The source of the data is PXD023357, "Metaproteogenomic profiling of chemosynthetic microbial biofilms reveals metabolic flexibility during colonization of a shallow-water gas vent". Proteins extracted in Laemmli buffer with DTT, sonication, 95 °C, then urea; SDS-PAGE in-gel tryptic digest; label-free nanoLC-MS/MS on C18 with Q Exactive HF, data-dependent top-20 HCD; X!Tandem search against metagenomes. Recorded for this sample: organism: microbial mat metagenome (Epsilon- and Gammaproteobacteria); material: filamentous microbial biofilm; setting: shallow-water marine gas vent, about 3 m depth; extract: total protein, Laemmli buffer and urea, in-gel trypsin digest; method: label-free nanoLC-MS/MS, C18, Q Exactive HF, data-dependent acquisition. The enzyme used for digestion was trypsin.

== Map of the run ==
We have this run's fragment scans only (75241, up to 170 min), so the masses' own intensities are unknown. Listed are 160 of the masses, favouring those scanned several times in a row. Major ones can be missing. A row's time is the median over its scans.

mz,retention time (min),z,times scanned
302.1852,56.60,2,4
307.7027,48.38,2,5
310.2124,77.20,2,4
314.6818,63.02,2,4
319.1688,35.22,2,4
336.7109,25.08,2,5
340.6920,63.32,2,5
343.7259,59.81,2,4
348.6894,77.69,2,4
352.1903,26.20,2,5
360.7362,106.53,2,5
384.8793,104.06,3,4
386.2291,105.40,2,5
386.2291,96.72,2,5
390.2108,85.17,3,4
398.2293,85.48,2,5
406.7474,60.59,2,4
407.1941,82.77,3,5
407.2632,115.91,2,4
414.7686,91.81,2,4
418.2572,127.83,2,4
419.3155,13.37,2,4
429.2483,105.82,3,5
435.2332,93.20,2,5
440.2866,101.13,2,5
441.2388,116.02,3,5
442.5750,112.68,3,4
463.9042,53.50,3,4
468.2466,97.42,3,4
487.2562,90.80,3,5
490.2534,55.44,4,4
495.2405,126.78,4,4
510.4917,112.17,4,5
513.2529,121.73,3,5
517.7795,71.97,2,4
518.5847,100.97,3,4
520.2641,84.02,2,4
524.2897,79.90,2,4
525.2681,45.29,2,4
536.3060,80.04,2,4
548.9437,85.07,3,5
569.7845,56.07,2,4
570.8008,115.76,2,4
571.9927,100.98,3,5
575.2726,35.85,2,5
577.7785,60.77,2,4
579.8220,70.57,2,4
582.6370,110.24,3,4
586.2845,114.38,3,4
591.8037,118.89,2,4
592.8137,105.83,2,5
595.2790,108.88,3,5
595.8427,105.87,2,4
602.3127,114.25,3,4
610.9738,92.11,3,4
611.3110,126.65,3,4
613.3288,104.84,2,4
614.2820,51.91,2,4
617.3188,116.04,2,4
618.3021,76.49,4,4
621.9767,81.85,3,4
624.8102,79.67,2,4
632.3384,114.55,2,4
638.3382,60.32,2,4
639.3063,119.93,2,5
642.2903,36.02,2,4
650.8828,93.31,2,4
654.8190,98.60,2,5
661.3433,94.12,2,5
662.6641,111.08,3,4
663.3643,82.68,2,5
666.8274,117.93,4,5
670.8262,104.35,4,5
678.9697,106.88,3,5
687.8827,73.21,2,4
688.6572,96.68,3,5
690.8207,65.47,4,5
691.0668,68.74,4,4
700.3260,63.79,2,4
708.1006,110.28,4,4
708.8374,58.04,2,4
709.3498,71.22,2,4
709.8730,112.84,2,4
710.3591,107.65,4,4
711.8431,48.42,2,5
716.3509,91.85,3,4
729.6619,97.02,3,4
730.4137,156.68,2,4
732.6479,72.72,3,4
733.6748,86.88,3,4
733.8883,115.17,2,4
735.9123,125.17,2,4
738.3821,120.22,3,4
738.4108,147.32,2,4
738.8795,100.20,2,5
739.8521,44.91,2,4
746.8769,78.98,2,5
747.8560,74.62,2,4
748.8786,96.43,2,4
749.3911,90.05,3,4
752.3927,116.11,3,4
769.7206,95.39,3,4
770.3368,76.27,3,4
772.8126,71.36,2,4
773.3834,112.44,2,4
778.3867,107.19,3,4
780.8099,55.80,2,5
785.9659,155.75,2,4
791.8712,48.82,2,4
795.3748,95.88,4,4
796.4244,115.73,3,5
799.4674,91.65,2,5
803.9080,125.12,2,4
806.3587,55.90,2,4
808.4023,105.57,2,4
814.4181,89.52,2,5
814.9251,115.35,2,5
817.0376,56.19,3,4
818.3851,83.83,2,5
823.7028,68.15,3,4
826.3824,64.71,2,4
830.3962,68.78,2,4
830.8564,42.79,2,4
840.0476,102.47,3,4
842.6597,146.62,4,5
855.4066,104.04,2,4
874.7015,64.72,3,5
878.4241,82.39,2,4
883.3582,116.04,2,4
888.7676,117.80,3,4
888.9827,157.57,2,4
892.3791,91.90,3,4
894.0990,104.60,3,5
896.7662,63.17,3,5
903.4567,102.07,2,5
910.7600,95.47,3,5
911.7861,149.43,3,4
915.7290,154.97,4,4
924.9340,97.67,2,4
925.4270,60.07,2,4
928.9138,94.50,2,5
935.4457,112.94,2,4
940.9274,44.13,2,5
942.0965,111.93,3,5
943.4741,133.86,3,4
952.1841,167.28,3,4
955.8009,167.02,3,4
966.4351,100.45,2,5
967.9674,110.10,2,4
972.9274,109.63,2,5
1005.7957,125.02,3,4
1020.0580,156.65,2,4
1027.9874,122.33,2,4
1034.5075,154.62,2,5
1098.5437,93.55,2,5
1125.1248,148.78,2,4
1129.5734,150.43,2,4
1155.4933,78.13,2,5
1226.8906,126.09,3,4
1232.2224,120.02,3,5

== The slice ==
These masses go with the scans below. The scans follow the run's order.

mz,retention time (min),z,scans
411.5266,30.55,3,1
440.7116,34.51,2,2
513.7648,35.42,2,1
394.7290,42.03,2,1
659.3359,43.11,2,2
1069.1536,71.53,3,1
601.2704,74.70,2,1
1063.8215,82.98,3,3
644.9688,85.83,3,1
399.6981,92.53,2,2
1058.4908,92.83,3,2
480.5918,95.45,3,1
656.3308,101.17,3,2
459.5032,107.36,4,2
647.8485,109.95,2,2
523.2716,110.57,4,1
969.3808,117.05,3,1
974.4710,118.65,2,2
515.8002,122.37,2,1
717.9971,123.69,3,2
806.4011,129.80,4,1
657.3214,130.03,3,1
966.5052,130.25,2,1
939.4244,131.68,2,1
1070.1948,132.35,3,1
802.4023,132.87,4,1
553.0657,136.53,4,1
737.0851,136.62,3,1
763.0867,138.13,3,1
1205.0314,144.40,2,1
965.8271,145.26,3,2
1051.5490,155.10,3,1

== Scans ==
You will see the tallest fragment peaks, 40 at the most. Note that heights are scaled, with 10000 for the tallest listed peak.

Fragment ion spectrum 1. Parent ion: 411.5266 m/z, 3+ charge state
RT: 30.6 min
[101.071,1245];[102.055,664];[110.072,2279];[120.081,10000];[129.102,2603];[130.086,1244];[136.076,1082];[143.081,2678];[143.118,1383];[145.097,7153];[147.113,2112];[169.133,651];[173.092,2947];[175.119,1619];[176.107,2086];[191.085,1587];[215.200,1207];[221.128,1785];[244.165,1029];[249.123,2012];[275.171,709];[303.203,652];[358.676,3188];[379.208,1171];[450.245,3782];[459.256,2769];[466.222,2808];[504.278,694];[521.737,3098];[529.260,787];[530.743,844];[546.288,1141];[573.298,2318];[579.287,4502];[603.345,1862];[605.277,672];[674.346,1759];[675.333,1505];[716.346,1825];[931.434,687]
Matches: {"TAEGGTHEAGFR": "firm"}
What each peak is: 102.06 imm. E | 110.07 imm. H | 120.08 imm. F | 145.10 a2 | 173.09 b2 | 175.12 y1 | 358.68 y6^2+ | 379.21 y3 | 450.25 y4 | 466.22 y9^2+ | 521.74 y10-18^2+ | 530.74 y10^2+ | 579.29 y5 | 716.35 y6 | 931.43 y9

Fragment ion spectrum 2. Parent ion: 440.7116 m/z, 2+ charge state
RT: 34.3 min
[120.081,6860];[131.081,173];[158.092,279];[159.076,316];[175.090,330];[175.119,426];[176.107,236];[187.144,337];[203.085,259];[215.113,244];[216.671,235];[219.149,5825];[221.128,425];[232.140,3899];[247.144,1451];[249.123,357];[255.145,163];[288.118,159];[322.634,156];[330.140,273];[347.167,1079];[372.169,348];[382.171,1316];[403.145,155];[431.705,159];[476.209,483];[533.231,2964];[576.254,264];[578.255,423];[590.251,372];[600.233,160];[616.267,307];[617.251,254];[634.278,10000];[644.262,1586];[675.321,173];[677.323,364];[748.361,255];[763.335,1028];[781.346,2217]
Matches: {"VFTGEDGR": "firm"}
What each peak is: 120.08 imm. F | 131.08 internal TG-28 | 158.09 y1-17 | 159.08 internal TG | 175.12 y1 | 215.11 y2-17 | 219.15 a2 | 221.13 internal FT-28 | 232.14 y2 | 247.14 b2 | 249.12 internal FT | 288.12 internal TGE | 330.14 y3-17 | 347.17 y3 | 382.17 y7-18^2+ | 403.15 internal TGED | 431.71 prec-18^2+ | 476.21 y4 | 533.23 y5 | 616.27 y6-18 | 617.25 y6-17 | 634.28 y6 | 763.34 y7-18 | 781.35 y7

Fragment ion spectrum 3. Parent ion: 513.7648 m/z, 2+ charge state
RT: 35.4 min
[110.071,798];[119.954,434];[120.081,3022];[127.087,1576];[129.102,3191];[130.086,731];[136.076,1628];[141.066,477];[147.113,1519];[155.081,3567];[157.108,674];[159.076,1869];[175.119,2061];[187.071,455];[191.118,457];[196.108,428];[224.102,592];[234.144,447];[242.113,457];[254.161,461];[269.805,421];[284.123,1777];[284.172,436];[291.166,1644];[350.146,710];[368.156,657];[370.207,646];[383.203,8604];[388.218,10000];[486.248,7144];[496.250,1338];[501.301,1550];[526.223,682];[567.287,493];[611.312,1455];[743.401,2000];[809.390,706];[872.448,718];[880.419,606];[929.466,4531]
Matches: {"PGEGGQLPGSK": "firm"}
What each peak is: 127.09 a2 | 129.10 y1-18 | 130.09 y1-17 | 147.11 y1 | 155.08 b2 | 159.08 internal GE-28 | 187.07 internal GE | 224.10 internal PGS-18 | 234.14 y2 | 242.11 internal PGS | 284.12 b3 | 291.17 y3 | 370.21 y4-18 | 388.22 y4 | 501.30 y5 | 526.22 b6 | 743.40 y8 | 872.45 y9 | 880.42 b10 | 929.47 y10

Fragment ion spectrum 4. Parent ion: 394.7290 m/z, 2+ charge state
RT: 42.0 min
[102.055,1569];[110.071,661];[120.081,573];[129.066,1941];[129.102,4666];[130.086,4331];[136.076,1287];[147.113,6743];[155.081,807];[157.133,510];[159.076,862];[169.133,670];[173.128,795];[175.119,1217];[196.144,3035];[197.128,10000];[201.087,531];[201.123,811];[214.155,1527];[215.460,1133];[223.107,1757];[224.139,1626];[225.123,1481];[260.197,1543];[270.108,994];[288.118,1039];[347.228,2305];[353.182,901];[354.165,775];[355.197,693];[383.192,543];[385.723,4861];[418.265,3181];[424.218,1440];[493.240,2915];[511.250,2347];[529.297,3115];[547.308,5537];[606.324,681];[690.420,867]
Matches: unassigned

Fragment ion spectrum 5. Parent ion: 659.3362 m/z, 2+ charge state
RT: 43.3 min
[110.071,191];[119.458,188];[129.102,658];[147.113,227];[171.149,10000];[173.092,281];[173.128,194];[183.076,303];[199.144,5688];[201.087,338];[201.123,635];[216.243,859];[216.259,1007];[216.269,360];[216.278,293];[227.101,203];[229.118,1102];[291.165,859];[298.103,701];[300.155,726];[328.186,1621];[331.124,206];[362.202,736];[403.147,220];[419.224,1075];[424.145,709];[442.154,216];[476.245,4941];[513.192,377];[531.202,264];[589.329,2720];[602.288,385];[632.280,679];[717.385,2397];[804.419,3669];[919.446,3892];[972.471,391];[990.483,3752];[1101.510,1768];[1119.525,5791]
Matches: {"VVEADSGAIGGAGSK": "firm"}
What each peak is: 129.10 y1-18 | 147.11 y1 | 171.15 a2 | 173.09 internal EA-28 | 183.08 internal EA-18 | 199.14 b2 | 201.09 internal EA | 201.12 internal VE-28 | 229.12 internal VE | 291.17 y3 | 300.16 internal VEA | 328.19 b3 | 331.12 internal ADSG | 362.20 y4 | 403.15 internal EADS | 419.22 y5 | 476.25 y6 | 589.33 y7 | 717.39 y9 | 804.42 y10 | 919.45 y11 | 972.47 y12-18 | 990.48 y12 | 1101.51 y13-18 | 1119.53 y13

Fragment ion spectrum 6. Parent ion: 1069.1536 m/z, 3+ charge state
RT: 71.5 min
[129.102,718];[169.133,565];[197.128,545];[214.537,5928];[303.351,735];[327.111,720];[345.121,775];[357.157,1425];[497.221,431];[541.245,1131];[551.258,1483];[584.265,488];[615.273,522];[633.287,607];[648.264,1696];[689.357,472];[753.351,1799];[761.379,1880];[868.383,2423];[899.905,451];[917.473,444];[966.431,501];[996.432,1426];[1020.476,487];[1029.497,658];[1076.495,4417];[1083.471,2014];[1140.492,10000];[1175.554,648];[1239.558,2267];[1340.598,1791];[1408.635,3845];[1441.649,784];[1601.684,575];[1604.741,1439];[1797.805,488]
Matches: {"ASGM[+15.9949]EGVKPGVYSEPVC[+57.0215]TTVGSQDTTGAM[+15.9949]TR": "good"}
What each peak is: 169.13 internal PV-28 | 197.13 internal PV | 345.12 b4-18 | 357.16 internal PVC[+57.0215] | 551.26 y5 | 584.27 b7-64 | 633.29 internal PGVYSE | 648.26 b7 | 689.36 y7-64 | 753.35 y7 | 868.38 y8 | 996.43 y9 | 1029.50 b11 | 1076.50 y11-64 | 1083.47 y10 | 1140.49 y11 | 1175.55 y12-64 | 1239.56 y12 | 1340.60 y13 | 1408.64 b14 | 1441.65 y14 | 1601.68 y15 | 1604.74 b16 | 1797.81 y17

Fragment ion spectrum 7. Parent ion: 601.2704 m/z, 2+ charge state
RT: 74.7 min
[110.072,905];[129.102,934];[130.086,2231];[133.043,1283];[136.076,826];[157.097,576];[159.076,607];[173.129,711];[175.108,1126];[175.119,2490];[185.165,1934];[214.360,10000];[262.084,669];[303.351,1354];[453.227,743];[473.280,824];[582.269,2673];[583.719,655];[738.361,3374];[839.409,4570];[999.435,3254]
Matches: {"TTC[+57.0215]TGVEMFR": "firm"}
What each peak is: 129.10 internal GV-28 | 133.04 imm. C(cam) | 157.10 internal GV | 159.08 internal TG | 175.11 a2 | 175.12 y1 | 262.08 internal TC[+57.0215] | 453.23 y3 | 582.27 y4 | 738.36 y6 | 839.41 y7 | 999.44 y8

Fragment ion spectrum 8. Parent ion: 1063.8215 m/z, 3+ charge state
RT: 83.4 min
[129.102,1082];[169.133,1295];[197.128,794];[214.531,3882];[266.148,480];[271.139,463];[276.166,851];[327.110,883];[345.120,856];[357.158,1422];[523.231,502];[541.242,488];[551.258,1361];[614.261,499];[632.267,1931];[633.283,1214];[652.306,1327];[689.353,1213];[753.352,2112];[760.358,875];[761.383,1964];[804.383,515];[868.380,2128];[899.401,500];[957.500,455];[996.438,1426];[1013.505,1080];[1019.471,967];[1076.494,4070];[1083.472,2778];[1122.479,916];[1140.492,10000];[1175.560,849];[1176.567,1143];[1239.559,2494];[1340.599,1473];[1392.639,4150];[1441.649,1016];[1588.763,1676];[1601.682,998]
Against scan 6, the neutral mass is about 16.00 Da lighter. Recurring here: scan 6's y8, y9, y10, y11, y12, y13, y14 and y15. Moved by the same mass: that scan's b7 to 632.27, b11 to 1013.51, b14 to 1392.64, b16 to 1588.76.
Matches: {"ASGMEGVKPGVYSEPVC[+57.0215]TTVGSQDTTGAM[+15.9949]TR": "firm"}
What each peak is: 169.13 internal PV-28 | 197.13 internal PV | 276.17 y2 | 357.16 internal PVC[+57.0215] | 551.26 y5 | 614.26 b7-18 | 632.27 b7 | 633.28 internal PGVYSE | 652.31 y6 | 689.35 y7-64 | 753.35 y7 | 760.36 b8 | 804.38 y8-64 | 868.38 y8 | 899.40 y17^2+ | 996.44 y9 | 1013.51 b11 | 1019.47 y10-64 | 1076.49 y11-64 | 1083.47 y10 | 1122.48 y11-18 | 1140.49 y11 | 1175.56 y12-64 | 1176.57 b12 | 1239.56 y12 | 1340.60 y13 | 1392.64 b14 | 1441.65 y14 | 1588.76 b16 | 1601.68 y15

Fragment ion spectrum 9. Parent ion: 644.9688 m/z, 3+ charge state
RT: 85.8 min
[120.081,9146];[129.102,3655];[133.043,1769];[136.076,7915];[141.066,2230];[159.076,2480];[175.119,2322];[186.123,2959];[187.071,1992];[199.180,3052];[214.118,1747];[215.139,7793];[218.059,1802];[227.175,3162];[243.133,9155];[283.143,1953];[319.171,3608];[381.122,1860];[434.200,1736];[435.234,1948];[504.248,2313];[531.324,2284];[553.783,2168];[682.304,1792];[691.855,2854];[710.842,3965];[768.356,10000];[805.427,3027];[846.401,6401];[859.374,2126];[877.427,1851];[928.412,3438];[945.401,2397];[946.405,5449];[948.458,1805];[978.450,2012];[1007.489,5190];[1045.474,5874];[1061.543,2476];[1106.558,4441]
Matches: {"GEFGC[+57.0215]YIVSDGANKPYR": "tentative", "GEFGC[+57.0215]YLVSDGANKPYR": "tentative"}
Mass alone cannot separate the I and L versions.
What each peak is for the leading candidate: 120.08 imm. F | 133.04 imm. C(cam) | 136.08 imm. Y | 159.08 a2 | 175.12 y1 | 187.07 b2 | 381.12 internal GC[+57.0215]Y | 435.23 y3 | 504.25 y9^2+ | 553.78 y10^2+ | 691.86 y12^2+ | 805.43 y7 | 1007.49 y9 | 1106.56 y10

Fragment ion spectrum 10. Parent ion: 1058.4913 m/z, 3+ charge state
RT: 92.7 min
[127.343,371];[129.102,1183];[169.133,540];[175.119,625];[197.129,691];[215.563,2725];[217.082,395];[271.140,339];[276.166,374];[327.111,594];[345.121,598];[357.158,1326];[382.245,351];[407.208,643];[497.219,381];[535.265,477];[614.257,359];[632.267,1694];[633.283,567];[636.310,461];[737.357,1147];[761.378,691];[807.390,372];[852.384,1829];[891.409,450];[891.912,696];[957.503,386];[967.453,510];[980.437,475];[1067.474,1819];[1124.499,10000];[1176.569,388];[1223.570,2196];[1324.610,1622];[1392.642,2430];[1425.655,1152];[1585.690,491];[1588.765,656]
Against scan 8, the neutral mass is about 15.99 Da lighter. The peaks in common include that scan's b7, b12, b14, b16 and y2. Moved by the same mass: scan 8's y5 to 535.27, y6 to 636.31, y7 to 737.36, y8 to 852.38, y9 to 980.44.
Matches: {"ASGMEGVKPGVYSEPVC[+57.0215]TTVGSQDTTGAMTR": "firm"}
What each peak is: 169.13 internal PV-28 | 175.12 y1 | 197.13 internal PV | 217.08 internal SE | 276.17 y2 | 357.16 internal PVC[+57.0215] | 382.25 internal GVKP | 407.21 y3 | 535.27 y5 | 614.26 b7-18 | 632.27 b7 | 633.28 internal PGVYSE | 636.31 y6 | 737.36 y7 | 852.38 y8 | 891.41 y17^2+ | 891.91 y17^2+ isotope | 980.44 y9 | 1067.47 y10 | 1124.50 y11 | 1176.57 b12 | 1223.57 y12 | 1324.61 y13 | 1392.64 b14 | 1425.66 y14 | 1585.69 y15 | 1588.77 b16

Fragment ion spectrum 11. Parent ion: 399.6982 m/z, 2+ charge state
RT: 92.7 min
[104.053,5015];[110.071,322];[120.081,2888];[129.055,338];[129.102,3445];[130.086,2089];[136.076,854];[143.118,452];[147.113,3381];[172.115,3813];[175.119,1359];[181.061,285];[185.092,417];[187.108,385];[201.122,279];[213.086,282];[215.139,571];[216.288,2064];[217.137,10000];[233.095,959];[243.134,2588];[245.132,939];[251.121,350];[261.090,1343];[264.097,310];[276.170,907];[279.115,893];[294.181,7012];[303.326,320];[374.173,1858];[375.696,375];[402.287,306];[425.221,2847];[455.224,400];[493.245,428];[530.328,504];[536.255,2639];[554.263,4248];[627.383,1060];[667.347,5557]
Matches: unidentified

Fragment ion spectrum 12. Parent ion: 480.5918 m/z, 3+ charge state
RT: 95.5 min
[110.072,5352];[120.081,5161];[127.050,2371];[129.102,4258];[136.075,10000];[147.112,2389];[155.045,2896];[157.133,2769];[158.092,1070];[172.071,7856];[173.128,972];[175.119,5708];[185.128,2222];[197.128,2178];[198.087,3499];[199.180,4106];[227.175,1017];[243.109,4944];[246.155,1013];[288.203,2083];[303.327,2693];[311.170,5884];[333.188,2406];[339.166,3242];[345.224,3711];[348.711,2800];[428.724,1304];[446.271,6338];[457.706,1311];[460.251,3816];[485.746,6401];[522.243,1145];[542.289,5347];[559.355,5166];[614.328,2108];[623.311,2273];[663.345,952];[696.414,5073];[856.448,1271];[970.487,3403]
Matches: {"GNALINC[+57.0215]HLLTGR with an M+1 precursor": "firm"}
What each peak is: 110.07 imm. H | 155.05 b2-17 | 157.13 internal AL-28 | 158.09 y1-17 | 172.07 b2 | 175.12 y1 | 185.13 internal AL | 199.18 internal LI-28 | 227.18 internal LI | 243.11 b3 | 333.19 y3 | 339.17 b4-17 | 348.71 y6^2+ | 428.72 y7^2+ | 446.27 y4 | 485.75 y8^2+ | 542.29 y9^2+ | 559.36 y5 | 696.41 y6 | 856.45 y7 | 970.49 y8

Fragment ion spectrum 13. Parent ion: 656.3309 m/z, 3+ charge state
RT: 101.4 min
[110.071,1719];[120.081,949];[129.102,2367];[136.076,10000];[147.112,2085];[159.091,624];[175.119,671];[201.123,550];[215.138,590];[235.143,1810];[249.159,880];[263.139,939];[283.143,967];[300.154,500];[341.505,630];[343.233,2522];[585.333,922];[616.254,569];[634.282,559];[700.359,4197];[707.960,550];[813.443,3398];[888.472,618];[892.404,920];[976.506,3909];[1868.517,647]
Matches: {"VYIDNTGEVYIDNQPVK": "firm"}
What each peak is: 129.10 y1-18 | 136.08 imm. Y | 147.11 y1 | 235.14 a2 | 263.14 b2 | 343.23 y3 | 585.33 y5 | 700.36 y6 | 813.44 y7 | 892.40 b8 | 976.51 y8

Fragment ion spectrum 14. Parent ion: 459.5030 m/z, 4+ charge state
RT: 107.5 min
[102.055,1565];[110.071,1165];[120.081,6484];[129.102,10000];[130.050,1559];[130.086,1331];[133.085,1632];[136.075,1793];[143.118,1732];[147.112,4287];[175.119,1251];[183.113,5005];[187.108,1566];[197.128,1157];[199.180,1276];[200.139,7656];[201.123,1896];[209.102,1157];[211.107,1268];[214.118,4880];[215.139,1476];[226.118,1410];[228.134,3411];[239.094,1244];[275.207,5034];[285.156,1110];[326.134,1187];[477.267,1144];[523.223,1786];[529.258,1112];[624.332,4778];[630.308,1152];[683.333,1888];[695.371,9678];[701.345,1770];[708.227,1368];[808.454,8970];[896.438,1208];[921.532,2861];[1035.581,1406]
Matches: {"GKDVETAVNILAFSDKK": "firm"}
What each peak is: 102.06 imm. E | 120.08 imm. F | 129.10 y1-18 | 130.09 y1-17 | 147.11 y1 | 187.11 y3-17^2+ | 200.14 internal NI-28 | 214.12 internal VN | 228.13 internal NI | 275.21 y2 | 285.16 internal AVN | 477.27 y4 | 529.26 b5 | 624.33 y5 | 630.31 b6 | 683.33 b7-18 | 695.37 y6 | 701.35 b7 | 808.45 y7 | 896.44 b9-18 | 921.53 y8 | 1035.58 y9

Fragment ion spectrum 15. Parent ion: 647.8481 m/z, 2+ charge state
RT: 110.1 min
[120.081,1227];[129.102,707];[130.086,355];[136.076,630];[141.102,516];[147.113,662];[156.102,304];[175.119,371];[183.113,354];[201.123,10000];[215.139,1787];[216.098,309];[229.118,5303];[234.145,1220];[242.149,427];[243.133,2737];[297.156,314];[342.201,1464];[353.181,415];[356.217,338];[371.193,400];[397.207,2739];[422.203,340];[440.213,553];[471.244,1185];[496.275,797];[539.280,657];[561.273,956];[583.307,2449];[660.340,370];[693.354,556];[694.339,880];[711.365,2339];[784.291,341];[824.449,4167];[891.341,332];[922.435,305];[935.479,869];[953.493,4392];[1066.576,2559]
Matches: {"DIIEIQSVYSK": "firm"}
What each peak is: 129.10 y1-18 | 130.09 y1-17 | 136.08 imm. Y | 147.11 y1 | 201.12 a2 | 215.14 internal IE-28 | 216.10 internal QS | 229.12 b2 | 234.15 y2 | 242.15 internal IQ | 243.13 internal IE | 342.20 b3 | 353.18 internal EIQ-18 | 356.22 internal IIE | 371.19 internal EIQ | 397.21 y3 | 471.24 b4 | 496.28 y4 | 583.31 y5 | 693.35 y6-18 | 694.34 y6-17 | 711.37 y6 | 824.45 y7 | 935.48 y8-18 | 953.49 y8 | 1066.58 y9

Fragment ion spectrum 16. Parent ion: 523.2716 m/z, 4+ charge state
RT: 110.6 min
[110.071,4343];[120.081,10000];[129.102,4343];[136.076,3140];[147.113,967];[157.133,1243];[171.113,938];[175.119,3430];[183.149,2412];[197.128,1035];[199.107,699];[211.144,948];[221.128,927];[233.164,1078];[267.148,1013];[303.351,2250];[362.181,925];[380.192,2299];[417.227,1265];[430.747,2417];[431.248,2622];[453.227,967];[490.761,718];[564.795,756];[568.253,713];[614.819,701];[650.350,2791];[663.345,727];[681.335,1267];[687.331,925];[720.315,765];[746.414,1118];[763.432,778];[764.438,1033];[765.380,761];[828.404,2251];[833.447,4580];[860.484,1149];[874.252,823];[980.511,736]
Matches: {"EIHLGGGTPTFFSSENLKR": "good"}
What each peak is: 110.07 imm. H | 120.08 imm. F | 171.11 internal LG | 175.12 y1 | 199.11 internal TP | 362.18 b3-18 | 380.19 b3 | 417.23 y7^2+ | 490.76 y8^2+ | 614.82 y10^2+ | 663.35 y11^2+ | 746.41 y6 | 765.38 b8 | 833.45 y7 | 980.51 y8

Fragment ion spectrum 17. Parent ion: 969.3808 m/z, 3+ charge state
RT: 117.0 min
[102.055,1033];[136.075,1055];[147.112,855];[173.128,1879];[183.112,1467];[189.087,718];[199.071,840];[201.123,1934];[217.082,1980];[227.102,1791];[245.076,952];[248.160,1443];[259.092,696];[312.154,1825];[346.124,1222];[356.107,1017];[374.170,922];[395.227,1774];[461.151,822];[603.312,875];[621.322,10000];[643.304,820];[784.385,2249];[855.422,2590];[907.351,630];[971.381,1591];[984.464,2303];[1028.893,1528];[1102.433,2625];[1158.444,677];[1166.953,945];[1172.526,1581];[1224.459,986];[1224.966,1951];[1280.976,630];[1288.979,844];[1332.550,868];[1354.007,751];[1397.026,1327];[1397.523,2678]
Matches: not identified

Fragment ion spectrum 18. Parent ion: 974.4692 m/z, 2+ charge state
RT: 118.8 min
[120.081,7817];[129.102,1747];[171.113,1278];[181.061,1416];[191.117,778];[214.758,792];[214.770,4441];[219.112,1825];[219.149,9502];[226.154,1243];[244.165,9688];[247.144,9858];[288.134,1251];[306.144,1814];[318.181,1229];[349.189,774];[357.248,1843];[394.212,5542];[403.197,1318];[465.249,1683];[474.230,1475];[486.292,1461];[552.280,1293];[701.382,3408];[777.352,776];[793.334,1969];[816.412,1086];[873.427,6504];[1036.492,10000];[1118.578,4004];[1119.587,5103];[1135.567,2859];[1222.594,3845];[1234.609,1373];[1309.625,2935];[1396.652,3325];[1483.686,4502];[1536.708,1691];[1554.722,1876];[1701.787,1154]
Matches: {"FVFASSSSVYGDSQELPK": "firm"}
What each peak is: 120.08 imm. F | 129.10 y1-18 | 191.12 internal FA-28 | 219.11 internal FA | 219.15 a2 | 226.15 y2-18 | 244.17 y2 | 247.14 b2 | 288.13 internal FAS-18 | 306.14 internal FAS | 318.18 internal VFA | 357.25 y3 | 394.21 b3 | 465.25 b4 | 486.29 y4 | 552.28 b5 | 701.38 y6 | 816.41 y7 | 873.43 y8 | 1036.49 y9 | 1135.57 y10 | 1222.59 y11 | 1309.63 y12 | 1396.65 y13 | 1483.69 y14 | 1536.71 y15-18 | 1554.72 y15 | 1701.79 y16

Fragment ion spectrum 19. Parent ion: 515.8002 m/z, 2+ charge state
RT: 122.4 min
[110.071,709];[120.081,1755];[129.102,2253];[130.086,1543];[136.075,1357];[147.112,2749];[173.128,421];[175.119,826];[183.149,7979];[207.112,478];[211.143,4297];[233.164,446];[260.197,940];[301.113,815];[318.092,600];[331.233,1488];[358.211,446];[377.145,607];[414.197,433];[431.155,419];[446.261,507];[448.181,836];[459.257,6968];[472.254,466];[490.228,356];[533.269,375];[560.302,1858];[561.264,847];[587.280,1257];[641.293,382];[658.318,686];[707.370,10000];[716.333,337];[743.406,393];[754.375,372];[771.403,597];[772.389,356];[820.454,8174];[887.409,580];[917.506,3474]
Matches: {"LPLFNDALK": "firm"}
What each peak is: 120.08 imm. F | 129.10 y1-18 | 130.09 y1-17 | 147.11 y1 | 183.15 a2 | 211.14 b2 | 260.20 y2 | 301.11 internal NDA | 331.23 y3 | 358.21 internal PLF | 377.15 internal FND | 414.20 internal NDAL | 446.26 y4 | 448.18 internal FNDA | 459.26 y8^2+ | 472.25 internal PLFN | 490.23 internal LFND | 560.30 y5 | 587.28 internal PLFND | 658.32 internal PLFNDA | 707.37 y6 | 743.41 a7 | 754.38 b7-17 | 771.40 b7 | 820.45 y7 | 917.51 y8

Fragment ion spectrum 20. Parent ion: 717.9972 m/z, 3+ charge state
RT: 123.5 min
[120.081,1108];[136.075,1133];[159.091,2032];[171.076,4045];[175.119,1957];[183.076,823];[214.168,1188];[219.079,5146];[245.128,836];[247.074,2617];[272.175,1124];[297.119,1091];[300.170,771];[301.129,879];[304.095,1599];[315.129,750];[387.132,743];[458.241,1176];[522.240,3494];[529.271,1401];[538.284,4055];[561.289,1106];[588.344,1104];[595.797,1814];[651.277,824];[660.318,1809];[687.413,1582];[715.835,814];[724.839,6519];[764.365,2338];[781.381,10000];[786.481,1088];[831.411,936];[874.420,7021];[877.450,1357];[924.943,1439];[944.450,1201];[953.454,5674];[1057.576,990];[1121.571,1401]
Matches: {"DMGTWLEEDNIYRPQER": "firm"}
What each peak is: 136.08 imm. Y | 159.09 imm. W | 175.12 y1 | 219.08 a2 | 247.07 b2 | 272.18 internal WL-28 | 300.17 internal WL | 304.10 b3 | 387.13 b4-18 | 458.24 internal GTWL | 529.27 y4 | 538.28 y8^2+ | 595.80 y9^2+ | 660.32 y10^2+ | 715.84 y11-18^2+ | 724.84 y11^2+ | 781.38 y12^2+ | 831.41 y6-17 | 874.42 y13^2+ | 924.94 y14^2+ | 944.45 y15-18^2+ | 953.45 y15^2+

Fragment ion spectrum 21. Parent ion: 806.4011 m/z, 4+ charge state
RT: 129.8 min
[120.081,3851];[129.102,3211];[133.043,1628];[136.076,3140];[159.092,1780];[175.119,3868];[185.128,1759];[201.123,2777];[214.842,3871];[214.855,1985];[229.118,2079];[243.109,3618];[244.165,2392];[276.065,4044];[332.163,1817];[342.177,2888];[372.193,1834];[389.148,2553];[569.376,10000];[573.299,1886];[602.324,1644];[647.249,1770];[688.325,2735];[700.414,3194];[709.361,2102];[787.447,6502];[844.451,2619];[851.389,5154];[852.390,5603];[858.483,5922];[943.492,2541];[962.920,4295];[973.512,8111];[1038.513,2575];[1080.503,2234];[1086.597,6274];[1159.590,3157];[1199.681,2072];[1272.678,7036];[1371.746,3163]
Matches: no reliable match

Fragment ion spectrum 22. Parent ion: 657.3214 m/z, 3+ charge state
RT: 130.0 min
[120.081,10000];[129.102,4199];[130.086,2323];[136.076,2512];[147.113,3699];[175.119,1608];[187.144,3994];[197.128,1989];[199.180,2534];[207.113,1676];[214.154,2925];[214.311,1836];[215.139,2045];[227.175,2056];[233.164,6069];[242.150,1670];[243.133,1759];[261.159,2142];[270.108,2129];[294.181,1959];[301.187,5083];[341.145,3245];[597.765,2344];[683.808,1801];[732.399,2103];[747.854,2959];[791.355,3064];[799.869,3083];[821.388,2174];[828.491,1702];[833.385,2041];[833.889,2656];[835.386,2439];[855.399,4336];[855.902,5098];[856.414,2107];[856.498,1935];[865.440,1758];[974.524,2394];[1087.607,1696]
Matches: {"FLSQPFHVAEVFTGAPGK with a calcium ion in place of two protons (+37.947 Da); the site is not settled": "tentative"}
What each peak is: 120.08 imm. F | 129.10 y1-18 | 130.09 y1-17 | 147.11 y1 | 233.16 a2 | 261.16 b2 | 301.19 y3 | 597.77 b10^2+ | 747.85 y14^2+ | 791.36 b14-17^2+ | 799.87 b14^2+ | 835.39 b15^2+ | 855.40 y16^2+ | 855.90 y16^2+ isotope

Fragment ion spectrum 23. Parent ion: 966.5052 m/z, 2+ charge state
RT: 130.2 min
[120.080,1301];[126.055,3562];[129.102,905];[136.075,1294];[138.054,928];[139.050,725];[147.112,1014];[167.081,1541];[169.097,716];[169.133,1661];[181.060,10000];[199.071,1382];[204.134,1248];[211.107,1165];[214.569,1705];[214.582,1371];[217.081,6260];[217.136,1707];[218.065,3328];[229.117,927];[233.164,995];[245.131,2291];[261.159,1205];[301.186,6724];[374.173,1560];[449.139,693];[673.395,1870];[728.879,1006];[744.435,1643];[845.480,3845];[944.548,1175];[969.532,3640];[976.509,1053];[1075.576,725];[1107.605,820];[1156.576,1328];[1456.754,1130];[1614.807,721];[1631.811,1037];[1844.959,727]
Matches: {"FLSQPFHVAEVFTGAPGK": "good"}
What each peak is: 120.08 imm. F | 129.10 y1-18 | 147.11 y1 | 204.13 y2 | 233.16 a2 | 261.16 b2 | 301.19 y3 | 728.88 y14^2+ | 976.51 y10 | 1075.58 y11 | 1156.58 b10 | 1456.75 y14 | 1631.81 b15

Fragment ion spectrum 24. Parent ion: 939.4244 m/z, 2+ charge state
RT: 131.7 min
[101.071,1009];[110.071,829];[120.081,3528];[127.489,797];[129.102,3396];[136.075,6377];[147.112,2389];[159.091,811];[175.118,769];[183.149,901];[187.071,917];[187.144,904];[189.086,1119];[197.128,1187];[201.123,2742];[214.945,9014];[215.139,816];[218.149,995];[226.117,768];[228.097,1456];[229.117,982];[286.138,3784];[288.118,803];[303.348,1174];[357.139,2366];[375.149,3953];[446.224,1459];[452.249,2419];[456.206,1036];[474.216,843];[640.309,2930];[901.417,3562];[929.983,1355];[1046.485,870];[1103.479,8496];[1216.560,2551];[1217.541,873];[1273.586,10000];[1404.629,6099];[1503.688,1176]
Matches: {"STGEVMGISDNFGMSFAK": "firm"}
What each peak is: 120.08 imm. F | 129.10 y1-18 | 147.11 y1 | 187.07 internal GE | 189.09 b2 | 201.12 y2-17 | 218.15 y2 | 228.10 b3-18 | 229.12 internal EV | 286.14 internal GEV | 288.12 internal TGE | 357.14 b4-18 | 375.15 b4 | 446.22 a5 | 452.25 y4 | 456.21 b5-18 | 474.22 b5 | 640.31 y6 | 901.42 y8 | 1103.48 y10 | 1216.56 y11 | 1273.59 y12 | 1404.63 y13 | 1503.69 y14

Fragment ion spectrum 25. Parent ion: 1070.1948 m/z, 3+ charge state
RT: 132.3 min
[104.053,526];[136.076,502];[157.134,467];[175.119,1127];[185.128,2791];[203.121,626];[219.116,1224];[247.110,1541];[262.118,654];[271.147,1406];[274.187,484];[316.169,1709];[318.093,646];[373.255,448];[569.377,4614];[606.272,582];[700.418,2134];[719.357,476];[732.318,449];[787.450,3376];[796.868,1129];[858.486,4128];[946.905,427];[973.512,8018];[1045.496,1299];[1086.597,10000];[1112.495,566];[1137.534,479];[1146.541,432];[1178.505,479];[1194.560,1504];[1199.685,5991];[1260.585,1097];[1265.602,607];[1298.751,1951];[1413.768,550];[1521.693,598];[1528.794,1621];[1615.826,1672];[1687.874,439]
Matches: {"LAM[+15.9949]VDSDKGQSNFNASNDVIIDASMPVVVR": "good"}
What each peak is: 104.05 imm. M | 157.13 a2 | 175.12 y1 | 185.13 b2 | 219.12 internal M[+15.9949]V-28 | 247.11 internal M[+15.9949]V | 262.12 internal NF | 274.19 y2 | 318.09 internal DSD | 373.26 y3 | 569.38 y5 | 700.42 y6 | 787.45 y7 | 858.49 y8 | 946.91 b18-18^2+ | 973.51 y9 | 1086.60 y10 | 1199.69 y11 | 1298.75 y12 | 1413.77 y13

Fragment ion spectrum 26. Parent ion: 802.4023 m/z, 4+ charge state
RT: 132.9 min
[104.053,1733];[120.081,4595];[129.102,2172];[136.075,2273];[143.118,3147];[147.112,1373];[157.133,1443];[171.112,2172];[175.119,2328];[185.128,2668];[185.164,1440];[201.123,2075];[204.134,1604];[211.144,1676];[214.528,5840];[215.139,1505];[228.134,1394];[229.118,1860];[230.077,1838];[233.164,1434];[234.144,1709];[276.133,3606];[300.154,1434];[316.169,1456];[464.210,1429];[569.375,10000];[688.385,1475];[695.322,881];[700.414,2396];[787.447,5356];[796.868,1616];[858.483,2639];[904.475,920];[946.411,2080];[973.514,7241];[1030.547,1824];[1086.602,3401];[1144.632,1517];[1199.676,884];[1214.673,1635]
Matches: {"LAMVD[+14.0157]SDKGQSNFNASNDVIIDASMPVVVR": "speculative", "LAMVDSD[+14.0157]KGQSNFNASNDVIIDASMPVVVR": "speculative"}
The doubt is over which residue is modified.
What each peak is for the leading candidate: 104.05 imm. M | 120.08 imm. F | 157.13 a2 | 175.12 y1 | 185.13 b2 | 201.12 internal VD[+14.0157]-28 | 229.12 internal VD[+14.0157] | 230.08 internal ND | 300.15 internal IDA | 316.17 b3 | 569.38 y5 | 695.32 b13-18^2+ | 700.41 y6 | 787.45 y7 | 796.87 b15^2+ | 858.48 y8 | 946.41 b18-17^2+ | 973.51 y9 | 1086.60 y10 | 1199.68 y11

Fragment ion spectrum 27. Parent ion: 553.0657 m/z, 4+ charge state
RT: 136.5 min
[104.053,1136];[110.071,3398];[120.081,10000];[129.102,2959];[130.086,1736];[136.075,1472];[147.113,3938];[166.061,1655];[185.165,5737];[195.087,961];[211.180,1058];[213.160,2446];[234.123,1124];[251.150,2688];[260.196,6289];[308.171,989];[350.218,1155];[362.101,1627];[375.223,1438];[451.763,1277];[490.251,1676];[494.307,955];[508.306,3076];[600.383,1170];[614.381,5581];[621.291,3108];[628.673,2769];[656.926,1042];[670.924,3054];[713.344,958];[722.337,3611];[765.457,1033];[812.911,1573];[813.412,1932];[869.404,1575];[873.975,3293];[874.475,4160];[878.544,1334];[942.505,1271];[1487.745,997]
Matches: {"LVIHGLVERPLIFTMDDLK": "firm"}
What each peak is: 104.05 imm. M | 110.07 imm. H | 120.08 imm. F | 129.10 y1-18 | 130.09 y1-17 | 147.11 y1 | 185.17 a2 | 195.09 internal HG | 213.16 b2 | 251.15 internal IH | 260.20 y2 | 308.17 internal IHG | 350.22 internal VIH | 362.10 internal MDD | 375.22 y3 | 490.25 y4 | 614.38 b11^2+ | 621.29 y5 | 628.67 y16^3+ | 670.92 b12^2+ | 722.34 y6 | 869.40 y7 | 873.98 y15^2+ | 874.48 y15^2+ isotope | 942.51 y16^2+

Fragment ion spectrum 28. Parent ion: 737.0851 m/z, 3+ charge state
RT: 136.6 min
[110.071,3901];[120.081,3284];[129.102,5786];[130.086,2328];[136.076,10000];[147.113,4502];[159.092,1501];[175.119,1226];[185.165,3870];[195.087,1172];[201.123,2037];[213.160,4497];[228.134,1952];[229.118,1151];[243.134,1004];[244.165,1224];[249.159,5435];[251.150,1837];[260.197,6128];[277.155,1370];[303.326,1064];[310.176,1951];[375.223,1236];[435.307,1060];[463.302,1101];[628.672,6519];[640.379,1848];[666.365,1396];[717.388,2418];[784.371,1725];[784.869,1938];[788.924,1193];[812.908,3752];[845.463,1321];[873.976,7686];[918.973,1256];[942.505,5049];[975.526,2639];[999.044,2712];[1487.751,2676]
The same neutral mass as scan 27, at another charge and at about the same time. Recurring here: that scan's b2, y1, y2, y3, y15^2+, y16^2+ and y16^3+.
Matches: {"LVIHGLVERPLIFTMDDLK": "good"}
What each peak is: 110.07 imm. H | 120.08 imm. F | 129.10 y1-18 | 130.09 y1-17 | 147.11 y1 | 185.17 a2 | 195.09 internal HG | 201.12 internal VE-28 | 213.16 b2 | 229.12 internal VE | 251.15 internal IH | 260.20 y2 | 375.22 y3 | 435.31 a4 | 463.30 b4 | 628.67 y16^3+ | 666.37 y17^3+ | 788.92 y13^2+ | 845.46 y14^2+ | 873.98 y15^2+ | 942.51 y16^2+ | 975.53 b17^2+ | 999.04 y17^2+

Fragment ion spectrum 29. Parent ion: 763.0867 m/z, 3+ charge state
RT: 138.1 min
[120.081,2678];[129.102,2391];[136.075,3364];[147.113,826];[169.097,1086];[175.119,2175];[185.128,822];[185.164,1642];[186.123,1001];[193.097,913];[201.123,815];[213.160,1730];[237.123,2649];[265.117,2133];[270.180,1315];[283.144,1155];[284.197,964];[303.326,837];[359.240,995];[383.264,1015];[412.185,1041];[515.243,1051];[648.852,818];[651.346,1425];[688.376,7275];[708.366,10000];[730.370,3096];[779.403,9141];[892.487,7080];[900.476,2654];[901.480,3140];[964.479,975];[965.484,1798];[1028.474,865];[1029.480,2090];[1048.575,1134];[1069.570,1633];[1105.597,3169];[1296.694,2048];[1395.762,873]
Matches: {"LKIDTVC[+57.0215]APALGGVLAGYELAR": "tentative", "IKIDTVC[+57.0215]APALGGVLAGYELAR": "tentative"}
Mass alone cannot separate the I and L versions.
What each peak is for the leading candidate: 136.08 imm. Y | 169.10 internal AP | 175.12 y1 | 185.13 internal AL | 185.16 internal VL-28 | 201.12 internal TV | 213.16 internal VL | 270.18 internal GVL | 284.20 internal VLA | 359.24 y3 | 648.85 b13^2+ | 651.35 y5 | 708.37 y6 | 779.40 y7 | 892.49 y8 | 901.48 b8 | 1048.58 y10 | 1069.57 b10 | 1105.60 y11 | 1296.69 b13 | 1395.76 b14

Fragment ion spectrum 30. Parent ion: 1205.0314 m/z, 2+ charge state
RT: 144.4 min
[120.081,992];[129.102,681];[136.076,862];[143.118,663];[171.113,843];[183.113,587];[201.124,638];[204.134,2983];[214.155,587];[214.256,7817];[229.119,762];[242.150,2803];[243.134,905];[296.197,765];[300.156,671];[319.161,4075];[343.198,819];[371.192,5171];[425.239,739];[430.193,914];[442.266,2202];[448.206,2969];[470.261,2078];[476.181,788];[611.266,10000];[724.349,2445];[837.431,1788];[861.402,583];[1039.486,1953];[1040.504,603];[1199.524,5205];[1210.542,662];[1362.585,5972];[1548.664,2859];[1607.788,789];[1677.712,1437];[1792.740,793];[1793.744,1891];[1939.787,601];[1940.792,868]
Matches: {"AGIEVFDEWYC[+57.0215]SDLIYEDGK": "firm"}
What each peak is: 120.08 imm. F | 129.10 y1-18 | 136.08 imm. Y | 143.12 internal GI-28 | 171.11 internal GI | 201.12 internal EV-28 | 204.13 y2 | 214.16 a3 | 229.12 internal EV | 242.15 b3 | 243.13 internal IE | 300.16 internal GIE | 319.16 y3 | 343.20 a4 | 371.19 b4 | 430.19 y4-18 | 442.27 a5 | 448.21 y4 | 470.26 b5 | 476.18 internal C[+57.0215]SDL | 611.27 y5 | 724.35 y6 | 837.43 y7 | 861.40 b8 | 1039.49 y9 | 1199.52 y10 | 1210.54 b10 | 1362.59 y11 | 1548.66 y12 | 1677.71 y13 | 1792.74 y14 | 1939.79 y15 | 1940.79 y15 isotope

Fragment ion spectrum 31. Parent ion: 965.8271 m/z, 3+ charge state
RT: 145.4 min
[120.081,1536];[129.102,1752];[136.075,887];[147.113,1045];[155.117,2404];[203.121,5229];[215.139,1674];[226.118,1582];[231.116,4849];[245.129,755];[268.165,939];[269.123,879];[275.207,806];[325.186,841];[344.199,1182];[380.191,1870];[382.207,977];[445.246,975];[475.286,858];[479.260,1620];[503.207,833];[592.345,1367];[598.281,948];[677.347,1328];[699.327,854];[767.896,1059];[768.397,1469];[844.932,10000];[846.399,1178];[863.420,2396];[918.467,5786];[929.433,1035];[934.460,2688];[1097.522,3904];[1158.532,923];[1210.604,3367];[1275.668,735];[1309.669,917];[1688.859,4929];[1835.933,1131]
Matches: none found

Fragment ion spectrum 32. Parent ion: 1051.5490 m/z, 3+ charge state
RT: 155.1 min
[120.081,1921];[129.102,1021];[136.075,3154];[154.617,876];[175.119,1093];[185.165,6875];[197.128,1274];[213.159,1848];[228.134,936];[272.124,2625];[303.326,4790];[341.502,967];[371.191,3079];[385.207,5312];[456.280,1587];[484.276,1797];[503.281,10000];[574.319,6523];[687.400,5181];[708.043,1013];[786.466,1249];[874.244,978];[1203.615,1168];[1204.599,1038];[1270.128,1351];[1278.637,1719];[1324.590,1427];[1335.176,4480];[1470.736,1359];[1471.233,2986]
Matches: {"VIDGVIQDEIVYLTATQEEDLVIAPASTK plus a sodium ion in place of a proton (+21.982 Da), site not determined": "tentative"}
What each peak is: 129.10 y1-18 | 136.08 imm. Y | 185.17 a2 | 213.16 b2 | 272.12 internal DGV | 385.21 b4 | 456.28 a5 | 484.28 b5 | 503.28 y5 | 574.32 y6 | 687.40 y7 | 786.47 y8 | 1203.62 b11 | 1270.13 y23-17^2+ | 1278.64 y23^2+ | 1335.18 y24^2+ | 1470.74 y27^2+ | 1471.23 y27^2+ isotope

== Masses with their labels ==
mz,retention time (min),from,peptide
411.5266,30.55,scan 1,TAEGGTHEAGFR
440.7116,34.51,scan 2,VFTGEDGR
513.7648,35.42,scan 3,PGEGGQLPGSK
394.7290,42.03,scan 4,unlabelled
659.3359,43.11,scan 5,VVEADSGAIGGAGSK
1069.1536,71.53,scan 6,ASGM[+15.9949]EGVKPGVYSEPVC[+57.0215]TTVGSQDTTGAM[+15.9949]TR
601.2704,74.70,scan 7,TTC[+57.0215]TGVEMFR
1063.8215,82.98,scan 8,ASGMEGVKPGVYSEPVC[+57.0215]TTVGSQDTTGAM[+15.9949]TR
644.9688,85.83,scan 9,GEFGC[+57.0215]YIVSDGANKPYR (I or L uncertain)
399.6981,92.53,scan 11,unlabelled
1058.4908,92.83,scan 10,ASGMEGVKPGVYSEPVC[+57.0215]TTVGSQDTTGAMTR
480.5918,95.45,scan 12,GNALINC[+57.0215]HLLTGR with an M+1 precursor
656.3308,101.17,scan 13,VYIDNTGEVYIDNQPVK
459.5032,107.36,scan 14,GKDVETAVNILAFSDKK
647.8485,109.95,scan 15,DIIEIQSVYSK
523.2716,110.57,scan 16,EIHLGGGTPTFFSSENLKR
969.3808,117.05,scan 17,unlabelled
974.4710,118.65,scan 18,FVFASSSSVYGDSQELPK
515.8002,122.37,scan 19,LPLFNDALK
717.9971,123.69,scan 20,DMGTWLEEDNIYRPQER
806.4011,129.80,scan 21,unlabelled
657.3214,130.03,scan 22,"FLSQPFHVAEVFTGAPGK and a calcium ion in place of two protons (+37.947 Da), position not fixed by the fragments (only a guess)"
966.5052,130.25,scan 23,FLSQPFHVAEVFTGAPGK
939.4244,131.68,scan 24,STGEVMGISDNFGMSFAK
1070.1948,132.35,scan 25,LAM[+15.9949]VDSDKGQSNFNASNDVIIDASMPVVVR
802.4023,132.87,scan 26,LAMVD[+14.0157]SDKGQSNFNASNDVIIDASMPVVVR (only a guess)
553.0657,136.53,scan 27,LVIHGLVERPLIFTMDDLK
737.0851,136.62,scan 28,LVIHGLVERPLIFTMDDLK
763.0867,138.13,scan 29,LKIDTVC[+57.0215]APALGGVLAGYELAR (I or L uncertain)
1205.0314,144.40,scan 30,AGIEVFDEWYC[+57.0215]SDLIYEDGK
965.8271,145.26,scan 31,unlabelled
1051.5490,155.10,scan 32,VIDGVIQDEIVYLTATQEEDLVIAPASTK with a sodium ion in place of a proton (+21.982 Da); the site is not settled (only a guess)